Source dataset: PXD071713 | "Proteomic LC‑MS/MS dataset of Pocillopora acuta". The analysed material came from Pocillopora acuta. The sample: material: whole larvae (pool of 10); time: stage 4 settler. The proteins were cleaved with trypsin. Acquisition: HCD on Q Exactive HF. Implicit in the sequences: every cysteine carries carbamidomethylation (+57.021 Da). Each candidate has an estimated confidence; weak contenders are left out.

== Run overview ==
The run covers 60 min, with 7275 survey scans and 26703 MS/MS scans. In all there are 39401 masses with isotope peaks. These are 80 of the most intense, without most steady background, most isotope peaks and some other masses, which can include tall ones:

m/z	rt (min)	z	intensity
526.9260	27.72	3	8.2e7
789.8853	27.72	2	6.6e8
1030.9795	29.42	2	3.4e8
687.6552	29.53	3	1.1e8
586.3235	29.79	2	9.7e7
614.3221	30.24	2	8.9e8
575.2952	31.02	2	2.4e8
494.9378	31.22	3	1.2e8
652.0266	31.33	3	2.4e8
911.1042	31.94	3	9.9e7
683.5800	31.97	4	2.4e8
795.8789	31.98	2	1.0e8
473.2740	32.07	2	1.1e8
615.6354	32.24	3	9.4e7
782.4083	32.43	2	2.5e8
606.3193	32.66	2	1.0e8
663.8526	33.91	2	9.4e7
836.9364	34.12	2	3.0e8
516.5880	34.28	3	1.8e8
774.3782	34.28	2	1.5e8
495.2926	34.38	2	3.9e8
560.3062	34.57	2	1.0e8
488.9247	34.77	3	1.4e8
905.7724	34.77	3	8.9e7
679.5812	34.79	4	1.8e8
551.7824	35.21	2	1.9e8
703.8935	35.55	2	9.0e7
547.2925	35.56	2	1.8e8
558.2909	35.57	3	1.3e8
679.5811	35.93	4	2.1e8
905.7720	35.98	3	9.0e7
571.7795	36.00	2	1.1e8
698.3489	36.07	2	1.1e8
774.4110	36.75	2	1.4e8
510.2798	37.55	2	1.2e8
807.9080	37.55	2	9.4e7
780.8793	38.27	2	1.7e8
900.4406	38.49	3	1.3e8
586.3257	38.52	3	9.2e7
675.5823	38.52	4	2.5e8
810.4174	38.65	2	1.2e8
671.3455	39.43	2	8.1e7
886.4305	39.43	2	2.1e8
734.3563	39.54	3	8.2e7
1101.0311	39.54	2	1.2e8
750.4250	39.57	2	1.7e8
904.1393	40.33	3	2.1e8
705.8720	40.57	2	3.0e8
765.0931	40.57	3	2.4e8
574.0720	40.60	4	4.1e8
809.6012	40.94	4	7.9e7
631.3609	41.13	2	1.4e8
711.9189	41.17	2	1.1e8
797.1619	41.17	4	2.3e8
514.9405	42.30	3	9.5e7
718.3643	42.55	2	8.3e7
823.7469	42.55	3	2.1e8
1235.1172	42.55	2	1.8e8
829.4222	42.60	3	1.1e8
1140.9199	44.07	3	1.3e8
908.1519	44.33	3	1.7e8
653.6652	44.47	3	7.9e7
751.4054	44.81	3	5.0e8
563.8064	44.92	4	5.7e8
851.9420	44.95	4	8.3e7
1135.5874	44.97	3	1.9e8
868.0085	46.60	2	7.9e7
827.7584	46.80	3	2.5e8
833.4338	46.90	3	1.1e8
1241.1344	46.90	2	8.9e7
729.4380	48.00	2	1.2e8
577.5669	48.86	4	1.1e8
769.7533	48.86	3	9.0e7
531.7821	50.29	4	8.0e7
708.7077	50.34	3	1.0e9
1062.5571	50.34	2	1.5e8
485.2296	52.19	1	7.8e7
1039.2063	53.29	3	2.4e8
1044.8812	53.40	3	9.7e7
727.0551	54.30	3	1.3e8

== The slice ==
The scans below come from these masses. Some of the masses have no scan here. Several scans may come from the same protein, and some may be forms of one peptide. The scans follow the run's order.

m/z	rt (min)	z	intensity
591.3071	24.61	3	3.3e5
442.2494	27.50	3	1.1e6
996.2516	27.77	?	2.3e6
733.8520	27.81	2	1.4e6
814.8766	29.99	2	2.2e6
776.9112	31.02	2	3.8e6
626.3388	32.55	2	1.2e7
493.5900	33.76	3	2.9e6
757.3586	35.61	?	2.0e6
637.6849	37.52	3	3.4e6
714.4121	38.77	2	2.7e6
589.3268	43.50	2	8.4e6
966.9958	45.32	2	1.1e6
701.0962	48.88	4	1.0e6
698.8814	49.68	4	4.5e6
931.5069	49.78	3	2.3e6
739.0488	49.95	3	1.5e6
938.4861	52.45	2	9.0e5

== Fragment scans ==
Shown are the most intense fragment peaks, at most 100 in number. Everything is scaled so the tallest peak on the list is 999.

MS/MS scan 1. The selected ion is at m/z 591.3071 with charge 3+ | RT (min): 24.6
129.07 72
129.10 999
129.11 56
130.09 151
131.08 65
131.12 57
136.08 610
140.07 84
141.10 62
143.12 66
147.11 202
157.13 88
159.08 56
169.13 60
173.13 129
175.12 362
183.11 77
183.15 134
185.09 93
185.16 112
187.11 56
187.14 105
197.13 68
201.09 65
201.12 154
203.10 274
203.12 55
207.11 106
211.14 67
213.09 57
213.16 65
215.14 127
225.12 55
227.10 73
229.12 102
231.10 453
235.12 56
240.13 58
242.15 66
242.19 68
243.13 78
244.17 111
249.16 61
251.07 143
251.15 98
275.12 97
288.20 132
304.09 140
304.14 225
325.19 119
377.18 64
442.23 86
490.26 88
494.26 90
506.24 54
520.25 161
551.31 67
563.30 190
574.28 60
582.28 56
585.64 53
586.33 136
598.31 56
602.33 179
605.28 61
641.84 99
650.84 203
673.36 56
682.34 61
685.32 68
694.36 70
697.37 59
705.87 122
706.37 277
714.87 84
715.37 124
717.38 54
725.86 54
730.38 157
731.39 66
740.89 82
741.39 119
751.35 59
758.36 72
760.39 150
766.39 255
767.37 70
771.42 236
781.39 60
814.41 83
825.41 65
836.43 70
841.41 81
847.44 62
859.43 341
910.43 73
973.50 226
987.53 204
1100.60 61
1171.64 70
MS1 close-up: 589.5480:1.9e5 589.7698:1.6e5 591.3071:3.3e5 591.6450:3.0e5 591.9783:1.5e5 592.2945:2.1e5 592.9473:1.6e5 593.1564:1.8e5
Best match: TEIQEAIKEQGEQIR, strong, 90%
Source protein: histidine--tRNA ligase (pdam_00001650, A0A3M6UPG9, Pocillopora damicornis)
Labelled peaks: y1 = 175.12, y2 = 288.20, y5 = 602.33, y6 = 730.38, y7 = 859.43, y8 = 987.53, y8^2 = 494.26, y9 = 1100.60, y10 = 1171.64, y10^2 = 586.33, y11^2 = 650.84, y12^2 = 714.87, y13^2 = 771.42, b2 = 231.10, y7-H2O = 841.41, y11-H2O^2 = 641.84, y12-H2O^2 = 705.87, y12-NH3^2 = 706.37, b2-H2O = 213.09, a2 = 203.10, precursor-NH3^3 = 585.64, IQEA internal = 442.23, Imm-R = 129.11, y12^2 M+1 = 715.37

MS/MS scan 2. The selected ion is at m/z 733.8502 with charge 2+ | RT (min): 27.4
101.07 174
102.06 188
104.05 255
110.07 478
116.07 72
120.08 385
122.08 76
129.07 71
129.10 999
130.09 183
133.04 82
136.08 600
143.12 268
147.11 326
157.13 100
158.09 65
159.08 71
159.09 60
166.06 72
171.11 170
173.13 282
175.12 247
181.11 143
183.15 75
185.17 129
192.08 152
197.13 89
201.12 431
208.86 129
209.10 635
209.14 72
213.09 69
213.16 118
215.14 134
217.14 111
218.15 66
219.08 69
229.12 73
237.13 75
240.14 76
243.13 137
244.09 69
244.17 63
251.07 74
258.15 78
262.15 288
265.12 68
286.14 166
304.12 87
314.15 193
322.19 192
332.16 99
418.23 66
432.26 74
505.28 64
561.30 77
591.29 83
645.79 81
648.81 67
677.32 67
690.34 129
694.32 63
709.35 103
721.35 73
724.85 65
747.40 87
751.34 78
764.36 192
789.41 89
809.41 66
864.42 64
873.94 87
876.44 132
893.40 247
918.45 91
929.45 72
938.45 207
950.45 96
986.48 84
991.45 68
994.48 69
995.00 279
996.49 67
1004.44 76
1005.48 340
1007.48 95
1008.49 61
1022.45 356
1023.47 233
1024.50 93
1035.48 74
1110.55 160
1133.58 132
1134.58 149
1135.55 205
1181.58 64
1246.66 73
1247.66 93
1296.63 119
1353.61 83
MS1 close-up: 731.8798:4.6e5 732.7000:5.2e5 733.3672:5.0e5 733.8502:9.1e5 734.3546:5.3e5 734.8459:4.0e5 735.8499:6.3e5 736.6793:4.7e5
Best match: ISMLEESCVEAAK, very strong, 99%
Source protein: Uncharacterized protein (pdam_00013347, A0A3M6U730, Pocillopora damicornis)
Labelled peaks: y1 = 147.11, y2 = 218.15, y4 = 418.23, y6 = 677.32, y7 = 764.36, y8 = 893.40, y9 = 1022.45, y12 = 1353.61, b2 = 201.12, b3 = 332.16, y1-H2O = 129.10, y1-NH3 = 130.09, y9-H2O = 1004.44, b3-H2O = 314.15, a2 = 173.13, precursor-H2O^2 = 724.85, Imm-E = 102.06, Imm-M = 104.05, Imm-C(cam) = 133.04
Looks chimeric with: AHLEEGNAQLKSEVEELGSR [z=3] - y1 = 175.12, b2 = 209.10, y2 = 262.15, b3 = 322.19, y4 = 432.26, y5 = 561.30, y6 = 690.34, b7 = 751.34, y7 = 789.41, y8 = 918.45, y9 = 1005.48, y10 = 1133.58, y11 = 1246.66

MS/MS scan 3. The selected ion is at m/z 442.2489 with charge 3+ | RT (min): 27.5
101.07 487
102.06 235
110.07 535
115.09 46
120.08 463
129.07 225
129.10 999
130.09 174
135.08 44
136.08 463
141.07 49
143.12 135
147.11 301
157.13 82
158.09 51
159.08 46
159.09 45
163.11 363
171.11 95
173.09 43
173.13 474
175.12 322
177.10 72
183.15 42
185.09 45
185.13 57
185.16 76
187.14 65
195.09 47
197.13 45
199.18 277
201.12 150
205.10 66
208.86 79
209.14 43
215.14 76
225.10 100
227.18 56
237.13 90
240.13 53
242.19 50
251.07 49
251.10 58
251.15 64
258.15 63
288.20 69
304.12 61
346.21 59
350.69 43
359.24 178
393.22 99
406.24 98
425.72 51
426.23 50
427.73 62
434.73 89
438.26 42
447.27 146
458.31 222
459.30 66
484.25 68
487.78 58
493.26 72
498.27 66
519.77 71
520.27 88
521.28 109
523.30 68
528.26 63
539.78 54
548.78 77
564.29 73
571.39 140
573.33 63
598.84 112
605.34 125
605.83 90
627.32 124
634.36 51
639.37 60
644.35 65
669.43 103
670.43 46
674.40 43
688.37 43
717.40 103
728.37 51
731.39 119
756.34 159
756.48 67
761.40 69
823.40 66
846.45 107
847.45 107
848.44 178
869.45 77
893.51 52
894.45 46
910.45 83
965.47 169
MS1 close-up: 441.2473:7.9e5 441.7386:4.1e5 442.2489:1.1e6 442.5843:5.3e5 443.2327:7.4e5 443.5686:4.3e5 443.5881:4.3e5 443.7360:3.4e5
Best match: GAGFVHSPLLAQK, very strong, 99%
Source protein: Sulfatase N-terminal domain-containing protein (pdam_00016150, A0A3M6UTT0, Pocillopora damicornis)
Labelled peaks: y1 = 147.11, y3 = 346.21, y4 = 459.30, y6 = 669.43, y7 = 756.48, y8 = 893.51, y8^2 = 447.27, y11^2 = 598.84, y12^2 = 634.36, b2 = 129.07, y1-H2O = 129.10, y1-NH3 = 130.09, y2-NH3 = 258.15, y8-H2O^2 = 438.26, b9-H2O = 848.44, a2 = 101.07, a3 = 158.09, Imm-H = 110.07, Imm-F = 120.08
Looks chimeric with: NRLNEELVAIR [z=3] - y1 = 175.12, y2 = 288.20, y3 = 359.24, y4 = 458.31, y5 = 571.39, b5 = 627.32, b7 = 869.45

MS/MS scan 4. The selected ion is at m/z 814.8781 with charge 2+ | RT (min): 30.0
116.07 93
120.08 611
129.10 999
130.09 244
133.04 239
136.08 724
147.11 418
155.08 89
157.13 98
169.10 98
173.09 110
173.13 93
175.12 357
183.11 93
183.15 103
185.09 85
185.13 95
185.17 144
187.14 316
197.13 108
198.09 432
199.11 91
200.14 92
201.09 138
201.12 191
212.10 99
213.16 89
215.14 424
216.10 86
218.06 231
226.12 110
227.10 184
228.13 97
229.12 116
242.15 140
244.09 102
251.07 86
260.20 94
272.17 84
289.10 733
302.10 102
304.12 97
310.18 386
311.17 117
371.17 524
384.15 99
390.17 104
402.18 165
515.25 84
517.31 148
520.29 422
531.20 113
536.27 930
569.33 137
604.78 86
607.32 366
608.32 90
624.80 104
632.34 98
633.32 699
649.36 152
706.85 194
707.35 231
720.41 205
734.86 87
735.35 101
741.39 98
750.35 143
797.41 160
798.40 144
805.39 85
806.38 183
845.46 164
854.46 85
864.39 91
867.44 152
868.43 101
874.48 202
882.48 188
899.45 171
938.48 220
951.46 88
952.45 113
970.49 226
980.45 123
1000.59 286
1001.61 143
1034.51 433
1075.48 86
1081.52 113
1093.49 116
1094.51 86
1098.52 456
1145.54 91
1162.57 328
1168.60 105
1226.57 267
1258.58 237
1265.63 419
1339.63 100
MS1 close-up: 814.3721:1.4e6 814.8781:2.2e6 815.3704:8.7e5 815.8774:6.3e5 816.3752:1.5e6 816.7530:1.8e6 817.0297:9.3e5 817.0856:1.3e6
Best match: CPLCQASYLPEYK, very strong, 99%
Source protein: Coatomer subunit alpha (pdam_00018643, A0A3M6UD35, Pocillopora damicornis)
Labelled peaks: y1 = 147.11, y2 = 310.18, y4 = 536.27, y5 = 649.36, y7 = 899.45, y8 = 970.49, y10 = 1258.58, y12^2 = 734.86, b3 = 371.17, b4 = 531.20, b9 = 1093.49, y1-H2O = 129.10, y1-NH3 = 130.09, y5-NH3 = 632.34, y9-NH3 = 1081.52, b9-H2O = 1075.48, a1 = 133.04, PEY internal = 390.17, LCQ internal = 402.18, Imm-Y = 136.08

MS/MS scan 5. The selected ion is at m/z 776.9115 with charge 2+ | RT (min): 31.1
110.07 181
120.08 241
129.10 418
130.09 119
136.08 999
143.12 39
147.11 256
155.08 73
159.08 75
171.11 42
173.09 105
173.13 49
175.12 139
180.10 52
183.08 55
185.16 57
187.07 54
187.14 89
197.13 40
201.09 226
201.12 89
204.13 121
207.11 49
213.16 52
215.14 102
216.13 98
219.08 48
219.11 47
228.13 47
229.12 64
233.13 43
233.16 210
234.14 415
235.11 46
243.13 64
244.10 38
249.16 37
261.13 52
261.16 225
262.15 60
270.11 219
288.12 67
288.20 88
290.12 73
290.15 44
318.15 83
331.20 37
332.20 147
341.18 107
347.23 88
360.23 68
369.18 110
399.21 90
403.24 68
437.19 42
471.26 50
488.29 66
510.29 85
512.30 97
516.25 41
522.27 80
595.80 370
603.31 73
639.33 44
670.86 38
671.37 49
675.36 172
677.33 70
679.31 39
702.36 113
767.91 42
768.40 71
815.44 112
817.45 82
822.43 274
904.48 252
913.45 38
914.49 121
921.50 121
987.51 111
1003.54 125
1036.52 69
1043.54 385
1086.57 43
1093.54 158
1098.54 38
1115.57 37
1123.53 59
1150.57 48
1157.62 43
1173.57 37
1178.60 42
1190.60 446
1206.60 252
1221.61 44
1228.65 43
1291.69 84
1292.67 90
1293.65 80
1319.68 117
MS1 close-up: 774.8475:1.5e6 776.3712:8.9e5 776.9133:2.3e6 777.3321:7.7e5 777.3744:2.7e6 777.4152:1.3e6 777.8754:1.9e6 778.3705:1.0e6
Best match: IFAAM(ox)VSTLDQGVGK, strong, 90%
Source protein: Sulfatase N-terminal domain-containing protein (pdam_00016150, A0A3M6UTT0, Pocillopora damicornis)
Labelled peaks: y1 = 147.11, y2 = 204.13, y4 = 360.23, y5 = 488.29, y6 = 603.31, y8 = 817.45, y9 = 904.48, y10 = 1003.54, y11 = 1150.57, y12 = 1221.61, y13 = 1292.67, b2 = 261.16, b3 = 332.20, b4 = 403.24, y1-H2O = 129.10, y1-NH3 = 130.09, y5-NH3 = 471.26, y12-CH4SO = 1157.62, y13-CH4SO = 1228.65, a2 = 233.16, precursor-H2O^2 = 767.91, precursor-NH3^2 = 768.40, AAM(ox) internal = 290.12, FAA internal = 290.15, AM(ox)V internal = 318.15, FAAM(ox) internal = 437.19, Imm-F = 120.08
Looks chimeric with: TITRDDLVEYISK [z=2] - b2 = 215.14, y2 = 234.14, y3 = 347.23, y4 = 510.29, y5 = 639.33, b8 = 914.49, b9 = 1043.54, b10 = 1206.60, b11 = 1319.68

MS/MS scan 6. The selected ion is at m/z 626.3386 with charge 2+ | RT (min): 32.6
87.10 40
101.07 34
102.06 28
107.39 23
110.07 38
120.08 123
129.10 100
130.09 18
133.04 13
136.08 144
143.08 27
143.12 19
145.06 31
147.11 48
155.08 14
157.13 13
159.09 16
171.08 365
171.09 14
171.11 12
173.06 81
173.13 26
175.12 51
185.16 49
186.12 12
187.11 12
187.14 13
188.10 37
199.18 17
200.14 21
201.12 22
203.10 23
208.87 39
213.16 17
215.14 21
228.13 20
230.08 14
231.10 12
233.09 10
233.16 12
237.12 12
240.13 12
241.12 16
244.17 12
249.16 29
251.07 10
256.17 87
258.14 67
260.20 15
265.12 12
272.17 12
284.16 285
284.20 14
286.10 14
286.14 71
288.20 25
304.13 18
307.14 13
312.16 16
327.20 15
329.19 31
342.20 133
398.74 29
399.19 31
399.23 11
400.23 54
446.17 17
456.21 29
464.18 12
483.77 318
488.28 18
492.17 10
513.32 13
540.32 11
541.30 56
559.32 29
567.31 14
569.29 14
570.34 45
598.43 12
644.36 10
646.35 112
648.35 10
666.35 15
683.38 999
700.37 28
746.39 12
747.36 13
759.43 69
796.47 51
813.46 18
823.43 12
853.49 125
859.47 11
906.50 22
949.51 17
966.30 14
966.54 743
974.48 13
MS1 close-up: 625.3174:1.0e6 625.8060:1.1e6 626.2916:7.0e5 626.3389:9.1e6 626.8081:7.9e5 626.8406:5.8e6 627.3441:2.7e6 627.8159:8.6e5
Best match: no reliable match

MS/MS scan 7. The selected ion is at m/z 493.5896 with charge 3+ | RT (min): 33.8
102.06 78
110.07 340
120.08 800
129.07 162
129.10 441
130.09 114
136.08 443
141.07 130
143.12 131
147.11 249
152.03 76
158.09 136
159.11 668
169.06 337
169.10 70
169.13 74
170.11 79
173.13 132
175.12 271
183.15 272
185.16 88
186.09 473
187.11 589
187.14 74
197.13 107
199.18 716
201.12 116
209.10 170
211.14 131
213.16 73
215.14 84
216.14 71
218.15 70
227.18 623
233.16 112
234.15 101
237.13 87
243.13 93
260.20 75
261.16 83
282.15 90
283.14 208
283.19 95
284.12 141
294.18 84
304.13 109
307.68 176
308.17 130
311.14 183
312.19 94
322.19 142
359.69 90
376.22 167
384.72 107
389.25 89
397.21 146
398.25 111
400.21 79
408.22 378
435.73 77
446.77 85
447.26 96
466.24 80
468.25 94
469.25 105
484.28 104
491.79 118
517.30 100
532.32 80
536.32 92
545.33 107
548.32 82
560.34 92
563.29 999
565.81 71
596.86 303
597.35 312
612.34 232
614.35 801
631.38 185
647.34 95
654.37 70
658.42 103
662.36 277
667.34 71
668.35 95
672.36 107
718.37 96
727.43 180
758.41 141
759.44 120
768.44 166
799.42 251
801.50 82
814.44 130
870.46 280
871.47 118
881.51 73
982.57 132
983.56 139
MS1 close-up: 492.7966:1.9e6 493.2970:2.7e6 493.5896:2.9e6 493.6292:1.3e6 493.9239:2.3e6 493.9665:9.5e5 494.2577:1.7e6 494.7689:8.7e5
Best match: GQYFIAHVPGFSR, very strong, 99%
Source protein: Fibronectin type-II domain-containing protein (pdam_00017803, A0A3M6U0V3, Pocillopora damicornis)
Labelled peaks: y1 = 175.12, y4 = 466.24, y5 = 563.29, y5^2 = 282.15, y6 = 662.36, y7 = 799.42, y7^2 = 400.21, y8 = 870.46, y8^2 = 435.73, y10^2 = 565.81, y11^2 = 647.34, b2 = 186.09, b2-NH3 = 169.06, a2 = 158.09, AHV internal = 308.17, IAH internal = 322.19, FIAH internal = 469.25, Imm-H = 110.07, Imm-F = 120.08, Imm-Y = 136.08
Looks chimeric with: SVVPITLHAIAAASK [z=3] - y1 = 147.11, b2 = 187.11, y2 = 234.15, y4 = 376.22, y5 = 447.26, y6 = 560.34, y7 = 631.38, y8 = 768.44, y10 = 982.57

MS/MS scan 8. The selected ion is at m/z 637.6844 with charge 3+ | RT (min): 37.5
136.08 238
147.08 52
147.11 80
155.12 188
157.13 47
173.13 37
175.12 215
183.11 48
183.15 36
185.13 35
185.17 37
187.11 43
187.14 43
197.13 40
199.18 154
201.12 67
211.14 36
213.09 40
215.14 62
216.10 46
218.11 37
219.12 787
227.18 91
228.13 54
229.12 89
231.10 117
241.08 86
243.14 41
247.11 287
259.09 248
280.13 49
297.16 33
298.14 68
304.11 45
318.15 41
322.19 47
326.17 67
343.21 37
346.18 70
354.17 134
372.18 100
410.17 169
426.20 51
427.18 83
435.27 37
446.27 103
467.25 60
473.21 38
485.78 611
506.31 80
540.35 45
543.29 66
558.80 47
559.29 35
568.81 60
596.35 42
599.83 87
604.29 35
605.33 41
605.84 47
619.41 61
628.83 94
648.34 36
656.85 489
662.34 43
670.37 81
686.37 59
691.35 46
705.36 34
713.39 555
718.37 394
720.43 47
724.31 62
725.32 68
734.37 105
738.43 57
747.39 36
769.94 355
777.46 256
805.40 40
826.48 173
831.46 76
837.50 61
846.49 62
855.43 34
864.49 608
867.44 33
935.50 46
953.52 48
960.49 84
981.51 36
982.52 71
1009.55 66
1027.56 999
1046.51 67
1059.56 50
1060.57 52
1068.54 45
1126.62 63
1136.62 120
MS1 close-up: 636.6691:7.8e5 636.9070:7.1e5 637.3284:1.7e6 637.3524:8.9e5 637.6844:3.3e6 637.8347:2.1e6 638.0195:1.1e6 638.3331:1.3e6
Best match: EEILLNIDPVRGDSALR at M+1, very strong, 99%
Source protein: Sulfatase N-terminal domain-containing protein (pdam_00016150, A0A3M6UTT0, Pocillopora damicornis)
Labelled peaks: y1 = 175.12, y4 = 446.27, y9^2 = 485.78, y10^2 = 543.29, y11^2 = 599.83, y12^2 = 656.85, y13^2 = 713.39, y14^2 = 769.94, y15^2 = 826.48, b2 = 259.09, b3 = 372.18, b10 = 1136.62, y9-NH3 = 953.52, y10-NH3 = 1068.54, y12-NH3^2 = 648.34, b2-H2O = 241.08, b3-H2O = 354.17, b4-H2O = 467.25, a2 = 231.10, IDP internal = 326.17

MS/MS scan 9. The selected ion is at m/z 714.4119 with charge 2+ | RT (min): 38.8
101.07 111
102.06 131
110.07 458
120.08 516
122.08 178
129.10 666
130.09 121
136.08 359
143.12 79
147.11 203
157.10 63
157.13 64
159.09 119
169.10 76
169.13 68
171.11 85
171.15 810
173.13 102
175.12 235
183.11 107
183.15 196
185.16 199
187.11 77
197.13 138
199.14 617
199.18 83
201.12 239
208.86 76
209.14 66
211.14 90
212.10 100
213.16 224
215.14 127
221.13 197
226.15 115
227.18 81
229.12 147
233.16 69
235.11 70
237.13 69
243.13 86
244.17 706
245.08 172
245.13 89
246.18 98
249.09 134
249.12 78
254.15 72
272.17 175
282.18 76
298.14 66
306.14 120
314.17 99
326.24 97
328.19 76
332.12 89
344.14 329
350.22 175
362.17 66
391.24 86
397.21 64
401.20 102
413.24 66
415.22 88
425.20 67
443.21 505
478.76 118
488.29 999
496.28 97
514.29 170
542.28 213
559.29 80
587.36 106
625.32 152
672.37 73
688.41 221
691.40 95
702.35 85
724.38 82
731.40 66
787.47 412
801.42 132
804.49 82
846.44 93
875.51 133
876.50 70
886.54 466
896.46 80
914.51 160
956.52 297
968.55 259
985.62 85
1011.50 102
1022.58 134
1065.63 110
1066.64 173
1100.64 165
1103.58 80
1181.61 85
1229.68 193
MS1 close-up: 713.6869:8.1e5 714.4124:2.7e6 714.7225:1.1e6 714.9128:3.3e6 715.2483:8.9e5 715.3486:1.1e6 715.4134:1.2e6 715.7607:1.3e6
Best match: VVEDVVVTVPFPK, very strong, 99%
Source protein: MHD domain-containing protein (PMEA_00032375, A0AAU9XXH7, Pocillopora meandrina)
Labelled peaks: y1 = 147.11, y2 = 244.17, y3 = 391.24, y4 = 488.29, y5 = 587.36, y6 = 688.41, y7 = 787.47, y8 = 886.54, y9 = 985.62, y10 = 1100.64, y11 = 1229.68, b2 = 199.14, b3 = 328.19, b4 = 443.21, b5 = 542.28, y1-H2O = 129.10, y1-NH3 = 130.09, y2-H2O = 226.15, b4-H2O = 425.20, a2 = 171.15, a4 = 415.22, a5 = 514.29, DVV internal = 314.17, VED internal = 344.14, DVVV internal = 413.24, Imm-E = 102.06, Imm-F = 120.08

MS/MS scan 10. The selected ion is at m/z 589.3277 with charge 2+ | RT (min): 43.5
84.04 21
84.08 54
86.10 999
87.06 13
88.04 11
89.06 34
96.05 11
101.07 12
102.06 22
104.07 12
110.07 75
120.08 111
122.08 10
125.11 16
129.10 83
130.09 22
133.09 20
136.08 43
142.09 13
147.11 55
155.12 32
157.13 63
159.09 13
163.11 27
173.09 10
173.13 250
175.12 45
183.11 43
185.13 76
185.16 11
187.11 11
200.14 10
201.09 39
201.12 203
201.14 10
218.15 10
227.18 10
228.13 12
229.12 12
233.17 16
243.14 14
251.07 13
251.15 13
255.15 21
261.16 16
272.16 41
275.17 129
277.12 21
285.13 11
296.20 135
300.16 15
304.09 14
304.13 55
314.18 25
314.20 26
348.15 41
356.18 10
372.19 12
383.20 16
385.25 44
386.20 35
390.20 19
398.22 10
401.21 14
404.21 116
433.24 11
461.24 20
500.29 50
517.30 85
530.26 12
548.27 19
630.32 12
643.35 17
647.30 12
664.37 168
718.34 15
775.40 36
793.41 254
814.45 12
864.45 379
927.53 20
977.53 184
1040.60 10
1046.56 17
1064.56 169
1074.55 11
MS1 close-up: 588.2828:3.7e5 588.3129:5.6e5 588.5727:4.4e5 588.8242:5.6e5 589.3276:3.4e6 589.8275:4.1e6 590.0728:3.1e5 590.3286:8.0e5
Best match: LSLAEFIEGAK, very strong, 99%
Source protein: EF-hand domain-containing protein (pdam_00008927, A0A3M6T7F1, Pocillopora damicornis)
Labelled peaks: y1 = 147.11, y2 = 218.15, y3 = 275.17, y4 = 404.21, y5 = 517.30, y6 = 664.37, y7 = 793.41, y8 = 864.45, y9 = 977.53, y10 = 1064.56, b2 = 201.12, y1-H2O = 129.10, y1-NH3 = 130.09, y2-H2O = 200.14, y4-H2O = 386.20, y7-H2O = 775.40, y10-H2O = 1046.56, b2-H2O = 183.11, b3-H2O = 296.20, b6-H2O = 643.35, a2 = 173.13, LA-CO internal = 157.13, LA internal = 185.13, FI-CO internal = 233.17, IE internal = 243.14, FI internal = 261.16, EF internal = 277.12, IEG internal = 300.16, AEF internal = 348.15, EFI-H2O internal = 372.19, EFI internal = 390.20, LAEF internal = 461.24, Imm-E-H2O = 84.04, Imm-K-NH3 = 84.08, Imm-L/I = 86.10, Imm-E = 102.06, Imm-F = 120.08

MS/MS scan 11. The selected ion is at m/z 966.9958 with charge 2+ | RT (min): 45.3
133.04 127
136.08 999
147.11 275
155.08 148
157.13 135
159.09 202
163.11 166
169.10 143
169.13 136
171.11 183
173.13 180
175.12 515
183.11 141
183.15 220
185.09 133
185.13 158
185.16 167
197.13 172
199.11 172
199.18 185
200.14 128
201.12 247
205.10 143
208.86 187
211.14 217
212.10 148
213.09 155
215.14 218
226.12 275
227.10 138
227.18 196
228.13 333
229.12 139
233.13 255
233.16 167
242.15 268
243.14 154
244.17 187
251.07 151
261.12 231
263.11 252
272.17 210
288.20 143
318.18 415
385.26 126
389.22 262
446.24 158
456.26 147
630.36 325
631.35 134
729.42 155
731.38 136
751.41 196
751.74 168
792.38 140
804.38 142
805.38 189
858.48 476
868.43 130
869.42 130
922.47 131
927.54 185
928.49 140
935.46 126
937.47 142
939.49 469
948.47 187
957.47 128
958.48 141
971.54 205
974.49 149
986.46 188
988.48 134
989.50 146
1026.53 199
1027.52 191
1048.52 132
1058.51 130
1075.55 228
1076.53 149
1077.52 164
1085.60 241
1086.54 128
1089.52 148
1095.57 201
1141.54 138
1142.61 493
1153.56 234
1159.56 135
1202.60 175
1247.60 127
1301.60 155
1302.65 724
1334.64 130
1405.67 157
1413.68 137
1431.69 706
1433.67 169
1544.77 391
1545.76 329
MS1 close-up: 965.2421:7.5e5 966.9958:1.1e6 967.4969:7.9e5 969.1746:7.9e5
Best match: FGLALECGNIEVALEAAR, very strong, 99%
Source protein: Coatomer subunit alpha (pdam_00018643, A0A3M6UD35, Pocillopora damicornis)
Labelled peaks: y1 = 175.12, y4 = 446.24, y6 = 630.36, y8 = 858.48, y10 = 1085.60, y11 = 1142.61, y12 = 1302.65, y13 = 1431.69, y14 = 1544.77, b2 = 205.10, b3 = 318.18, b4 = 389.22, b6 = 631.35, y13-H2O = 1413.68, b10-NH3 = 1058.51, precursor-NH3^2 = 958.48, GLA internal = 242.15, Imm-C(cam) = 133.04

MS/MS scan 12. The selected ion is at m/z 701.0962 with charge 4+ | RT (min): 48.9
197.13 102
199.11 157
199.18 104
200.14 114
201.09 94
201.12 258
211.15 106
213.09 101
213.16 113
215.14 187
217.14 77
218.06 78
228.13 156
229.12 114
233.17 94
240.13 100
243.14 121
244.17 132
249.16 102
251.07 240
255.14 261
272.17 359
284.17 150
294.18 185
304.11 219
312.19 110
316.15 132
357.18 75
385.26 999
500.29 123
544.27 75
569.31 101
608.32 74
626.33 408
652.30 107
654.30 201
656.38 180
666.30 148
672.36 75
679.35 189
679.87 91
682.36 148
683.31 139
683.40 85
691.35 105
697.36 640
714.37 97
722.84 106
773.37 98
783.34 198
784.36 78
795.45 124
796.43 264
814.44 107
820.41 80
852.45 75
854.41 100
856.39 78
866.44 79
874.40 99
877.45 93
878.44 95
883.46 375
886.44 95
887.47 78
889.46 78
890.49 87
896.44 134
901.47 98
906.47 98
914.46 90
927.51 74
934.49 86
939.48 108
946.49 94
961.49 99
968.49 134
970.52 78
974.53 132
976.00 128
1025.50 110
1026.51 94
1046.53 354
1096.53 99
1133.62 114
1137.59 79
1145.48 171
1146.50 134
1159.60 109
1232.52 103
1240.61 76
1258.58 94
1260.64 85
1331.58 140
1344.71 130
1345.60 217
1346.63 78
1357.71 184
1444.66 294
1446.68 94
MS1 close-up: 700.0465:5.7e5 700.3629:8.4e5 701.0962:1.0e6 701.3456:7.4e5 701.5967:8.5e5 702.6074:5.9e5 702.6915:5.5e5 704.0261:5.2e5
Best match: VSMDLM(ox)HVTDWLPTLYSVAGGDIHK, weak, 55%; else VSM(ox)DLMHVTDWLPTLYSVAGGDIHK, weak, 45%
Source protein: Sulfatase N-terminal domain-containing protein (pdam_00016150, A0A3M6UTT0, Pocillopora damicornis)
Labelled peaks for the first candidate: y2 = 284.17, y5 = 569.31, y6 = 626.33, y7 = 697.36, y8 = 796.43, y9 = 883.46, y10 = 1046.53, y11 = 1159.60, y12 = 1260.64, y13 = 1357.71, y13^2 = 679.35, y16^2 = 886.44, b10 = 1145.48, b11 = 1331.58, b11^2 = 666.30, b12 = 1444.66, b12^2 = 722.84, b15^2 = 878.44, y6-H2O = 608.32, y9-NH3 = 866.44, y16-H2O^2 = 877.45, VAG internal = 228.13, LPT-H2O internal = 294.18, LPT internal = 312.19, VTD internal = 316.15

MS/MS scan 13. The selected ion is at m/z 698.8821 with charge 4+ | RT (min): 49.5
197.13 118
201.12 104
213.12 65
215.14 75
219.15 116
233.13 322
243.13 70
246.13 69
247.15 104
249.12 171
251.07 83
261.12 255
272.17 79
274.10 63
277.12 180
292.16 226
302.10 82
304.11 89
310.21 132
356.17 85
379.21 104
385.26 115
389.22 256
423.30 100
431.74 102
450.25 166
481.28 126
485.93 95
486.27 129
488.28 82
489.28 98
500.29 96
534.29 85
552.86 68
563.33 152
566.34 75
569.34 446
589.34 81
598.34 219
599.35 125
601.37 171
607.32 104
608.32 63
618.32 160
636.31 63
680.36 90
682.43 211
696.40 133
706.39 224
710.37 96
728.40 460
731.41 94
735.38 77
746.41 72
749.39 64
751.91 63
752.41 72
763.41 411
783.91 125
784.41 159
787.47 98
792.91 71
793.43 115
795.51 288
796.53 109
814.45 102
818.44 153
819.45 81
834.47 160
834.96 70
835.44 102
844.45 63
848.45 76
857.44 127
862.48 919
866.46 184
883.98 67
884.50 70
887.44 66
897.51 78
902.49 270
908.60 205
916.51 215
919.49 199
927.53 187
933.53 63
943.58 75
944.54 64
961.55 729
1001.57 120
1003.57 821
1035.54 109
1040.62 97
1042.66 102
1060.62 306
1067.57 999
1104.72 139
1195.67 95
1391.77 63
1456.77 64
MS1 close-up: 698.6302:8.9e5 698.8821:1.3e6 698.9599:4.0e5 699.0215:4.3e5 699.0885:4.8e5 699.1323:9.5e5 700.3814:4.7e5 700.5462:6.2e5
Best match: LLHDQVGVVVFEPYKPLFM(ox)LAFGR at M+1, strong, 90%
Labelled peaks: y3 = 379.21, y4 = 450.25, y5 = 563.33, y6 = 710.37, y7 = 857.44, y9 = 1067.57, y9^2 = 534.29, y10 = 1195.67, y10^2 = 598.34, y12^2 = 728.40, y12^3 = 485.93, y13^2 = 792.91, y14^2 = 866.46, b5 = 607.32, b6 = 706.39, b7 = 763.41, b8 = 862.48, b8^2 = 431.74, b9 = 961.55, b9^2 = 481.28, b10 = 1060.62, y9-CH4SO = 1003.57, y10-CH4SO^2 = 566.34, y12-CH4SO^2 = 696.40, y13-H2O^2 = 783.91, y13-NH3^2 = 784.41, b16-H2O^2 = 902.49, PYK internal = 389.22, y12^3 M+1 = 486.27

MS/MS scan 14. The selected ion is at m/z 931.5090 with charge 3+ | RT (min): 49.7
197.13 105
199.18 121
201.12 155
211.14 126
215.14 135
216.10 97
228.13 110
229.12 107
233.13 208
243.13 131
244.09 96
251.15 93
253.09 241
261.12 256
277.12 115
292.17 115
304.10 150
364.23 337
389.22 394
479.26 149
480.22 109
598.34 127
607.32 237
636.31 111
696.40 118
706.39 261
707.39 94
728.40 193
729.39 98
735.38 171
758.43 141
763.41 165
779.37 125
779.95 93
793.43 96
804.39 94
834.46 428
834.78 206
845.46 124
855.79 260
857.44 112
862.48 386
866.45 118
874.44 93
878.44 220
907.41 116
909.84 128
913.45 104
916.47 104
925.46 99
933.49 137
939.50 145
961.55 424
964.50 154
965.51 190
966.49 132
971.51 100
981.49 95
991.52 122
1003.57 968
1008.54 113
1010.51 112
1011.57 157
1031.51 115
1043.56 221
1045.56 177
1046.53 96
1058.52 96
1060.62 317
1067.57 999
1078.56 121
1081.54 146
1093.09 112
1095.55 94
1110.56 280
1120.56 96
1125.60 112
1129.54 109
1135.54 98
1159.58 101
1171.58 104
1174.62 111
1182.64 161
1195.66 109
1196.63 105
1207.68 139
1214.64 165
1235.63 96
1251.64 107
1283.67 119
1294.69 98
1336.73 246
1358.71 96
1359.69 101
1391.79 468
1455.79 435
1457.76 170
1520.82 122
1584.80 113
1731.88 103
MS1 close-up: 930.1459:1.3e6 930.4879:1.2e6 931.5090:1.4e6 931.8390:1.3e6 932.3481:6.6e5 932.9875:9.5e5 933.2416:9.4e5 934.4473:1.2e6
Best match: LLHDQVGVVVFEPYKPLFM(ox)LAFGR at M+1, strong, 90%
Labelled peaks: y7 = 857.44, y9 = 1067.57, y10 = 1195.66, y10^2 = 598.34, y11 = 1358.71, y12 = 1455.79, y12^2 = 728.40, y13 = 1584.80, y14 = 1731.88, y14^2 = 866.45, y16^2 = 965.51, y18^2 = 1043.56, y19^2 = 1093.09, y21^2 = 1214.64, y22^3 = 855.79, b3 = 364.23, b4 = 479.26, b5 = 607.32, b6 = 706.39, b7 = 763.41, b8 = 862.48, b9 = 961.55, b10 = 1060.62, b11 = 1207.68, b12 = 1336.73, y9-CH4SO = 1003.57, y12-CH4SO = 1391.79, y12-CH4SO^2 = 696.40, y13-CH4SO = 1520.82, y21-CH4SO^2 = 1182.64, b8-NH3 = 845.46, a2 = 199.18, precursor-CH4SO^3 = 909.84, PYK internal = 389.22, HDQV internal = 480.22

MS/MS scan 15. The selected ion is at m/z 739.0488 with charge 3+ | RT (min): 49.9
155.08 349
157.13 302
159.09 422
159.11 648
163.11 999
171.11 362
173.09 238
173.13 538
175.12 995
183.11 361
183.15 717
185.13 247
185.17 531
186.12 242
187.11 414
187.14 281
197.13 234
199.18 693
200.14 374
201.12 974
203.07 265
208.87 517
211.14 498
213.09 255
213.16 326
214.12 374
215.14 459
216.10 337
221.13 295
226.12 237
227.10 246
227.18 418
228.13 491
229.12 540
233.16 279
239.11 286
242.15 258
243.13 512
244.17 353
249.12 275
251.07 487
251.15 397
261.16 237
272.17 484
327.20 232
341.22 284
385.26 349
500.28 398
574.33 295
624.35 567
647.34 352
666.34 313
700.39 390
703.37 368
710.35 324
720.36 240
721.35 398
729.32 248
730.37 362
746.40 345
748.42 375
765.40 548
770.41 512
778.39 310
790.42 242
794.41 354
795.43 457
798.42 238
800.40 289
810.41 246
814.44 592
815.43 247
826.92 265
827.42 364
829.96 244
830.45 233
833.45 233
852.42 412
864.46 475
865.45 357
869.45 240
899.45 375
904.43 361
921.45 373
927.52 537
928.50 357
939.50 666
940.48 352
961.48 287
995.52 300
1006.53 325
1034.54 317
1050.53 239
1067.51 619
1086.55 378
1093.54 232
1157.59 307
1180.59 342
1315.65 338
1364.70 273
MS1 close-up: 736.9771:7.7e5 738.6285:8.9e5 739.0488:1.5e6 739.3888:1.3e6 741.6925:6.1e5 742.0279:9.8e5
Best match: no reliable match

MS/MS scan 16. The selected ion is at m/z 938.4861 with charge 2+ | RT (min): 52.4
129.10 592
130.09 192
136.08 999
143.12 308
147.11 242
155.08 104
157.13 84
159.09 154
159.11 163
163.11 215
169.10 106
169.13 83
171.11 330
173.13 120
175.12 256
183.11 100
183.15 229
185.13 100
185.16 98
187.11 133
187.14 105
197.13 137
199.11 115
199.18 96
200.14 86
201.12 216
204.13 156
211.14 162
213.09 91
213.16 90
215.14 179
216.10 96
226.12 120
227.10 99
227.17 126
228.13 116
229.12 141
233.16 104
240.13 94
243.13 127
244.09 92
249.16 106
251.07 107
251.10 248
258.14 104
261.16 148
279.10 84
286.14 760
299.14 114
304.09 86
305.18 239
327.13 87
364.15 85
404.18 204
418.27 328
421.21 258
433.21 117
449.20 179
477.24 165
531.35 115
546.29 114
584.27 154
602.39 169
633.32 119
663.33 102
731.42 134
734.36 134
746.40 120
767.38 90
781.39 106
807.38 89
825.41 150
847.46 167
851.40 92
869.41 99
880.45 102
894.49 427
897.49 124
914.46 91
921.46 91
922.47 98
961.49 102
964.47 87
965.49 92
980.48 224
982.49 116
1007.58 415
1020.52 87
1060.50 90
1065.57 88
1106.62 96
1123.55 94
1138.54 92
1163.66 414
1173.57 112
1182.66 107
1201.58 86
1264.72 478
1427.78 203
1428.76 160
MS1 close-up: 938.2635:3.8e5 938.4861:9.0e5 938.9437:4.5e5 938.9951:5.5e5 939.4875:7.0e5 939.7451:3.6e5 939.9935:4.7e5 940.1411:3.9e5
Best match: GLDYYTGVIYEAILTGK, very strong, 99%
Source protein: histidine--tRNA ligase (pdam_00001650, A0A3M6UPG9, Pocillopora damicornis)
Labelled peaks: y1 = 147.11, y2 = 204.13, y3 = 305.18, y4 = 418.27, y5 = 531.35, y6 = 602.39, y7 = 731.42, y8 = 894.49, y9 = 1007.58, y11 = 1163.66, y12 = 1264.72, y13 = 1427.78, b2 = 171.11, b3 = 286.14, b4 = 449.20, b9 = 982.49, y1-H2O = 129.10, y1-NH3 = 130.09, y2-NH3 = 187.11, b9-H2O = 964.47, a2 = 143.12, a3 = 258.14, a4 = 421.21, AI-CO internal = 157.13, AI internal = 185.13, VI-CO internal = 185.16, LT-CO internal = 187.14, LT-H2O internal = 197.13, IL-CO internal = 199.18, LD-CO internal = 201.12, VI internal = 213.16, LT internal = 215.14, IL internal = 227.17, LD internal = 229.12, DY-CO internal = 251.10, DY internal = 279.10, YY-CO internal = 299.14, YY internal = 327.13, YEA internal = 364.15, IYEA internal = 477.24, Imm-Y = 136.08

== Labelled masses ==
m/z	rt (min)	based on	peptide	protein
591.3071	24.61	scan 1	TEIQEAIKEQGEQIR	histidine--tRNA ligase (A0A3M6UPG9)
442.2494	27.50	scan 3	GAGFVHSPLLAQK	Sulfatase N-terminal domain-containing protein (A0A3M6UTT0)
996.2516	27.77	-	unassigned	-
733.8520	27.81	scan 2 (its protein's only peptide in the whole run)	ISMLEESCVEAAK	Uncharacterized protein (A0A3M6U730) (rests on one peptide)
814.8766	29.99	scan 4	CPLCQASYLPEYK	Coatomer subunit alpha (A0A3M6UD35)
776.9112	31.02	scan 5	IFAAM(ox)VSTLDQGVGK	Sulfatase N-terminal domain-containing protein (A0A3M6UTT0)
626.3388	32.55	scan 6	unassigned	-
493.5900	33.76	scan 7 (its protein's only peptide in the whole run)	GQYFIAHVPGFSR	Fibronectin type-II domain-containing protein (A0A3M6U0V3) (rests on one peptide)
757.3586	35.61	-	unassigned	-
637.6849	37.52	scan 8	EEILLNIDPVRGDSALR at M+1	Sulfatase N-terminal domain-containing protein (A0A3M6UTT0)
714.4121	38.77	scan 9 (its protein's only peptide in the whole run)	VVEDVVVTVPFPK	MHD domain-containing protein (A0AAU9XXH7) (rests on one peptide)
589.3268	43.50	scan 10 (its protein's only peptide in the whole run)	LSLAEFIEGAK	EF-hand domain-containing protein (A0A3M6T7F1) (rests on one peptide)
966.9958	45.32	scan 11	FGLALECGNIEVALEAAR	Coatomer subunit alpha (A0A3M6UD35)
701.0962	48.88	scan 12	VSMDLM(ox)HVTDWLPTLYSVAGGDIHK (site uncertain)	Sulfatase N-terminal domain-containing protein (A0A3M6UTT0)
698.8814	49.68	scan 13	LLHDQVGVVVFEPYKPLFM(ox)LAFGR at M+1	-
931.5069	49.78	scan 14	LLHDQVGVVVFEPYKPLFM(ox)LAFGR at M+1	-
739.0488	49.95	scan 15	unassigned	-
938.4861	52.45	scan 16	GLDYYTGVIYEAILTGK	histidine--tRNA ligase (A0A3M6UPG9)

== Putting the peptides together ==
- Scans 1 and 16: 2 peptides of histidine--tRNA ligase (pdam_00001650, A0A3M6UPG9, Pocillopora damicornis). These scans cover residues 11-25 and 354-370 of its 651 residues.
- Scans 3, 5, 8 and 12: 4 peptides of Sulfatase N-terminal domain-containing protein (pdam_00016150, A0A3M6UTT0, Pocillopora damicornis). These scans cover residues 343-355, 358-382, 404-420 and 913-927 of its 1691 residues.
- Scans 4 and 11: 2 peptides of Coatomer subunit alpha (pdam_00018643, A0A3M6UD35, Pocillopora damicornis). These scans cover residues 652-669 and 1186-1198 of its 1225 residues.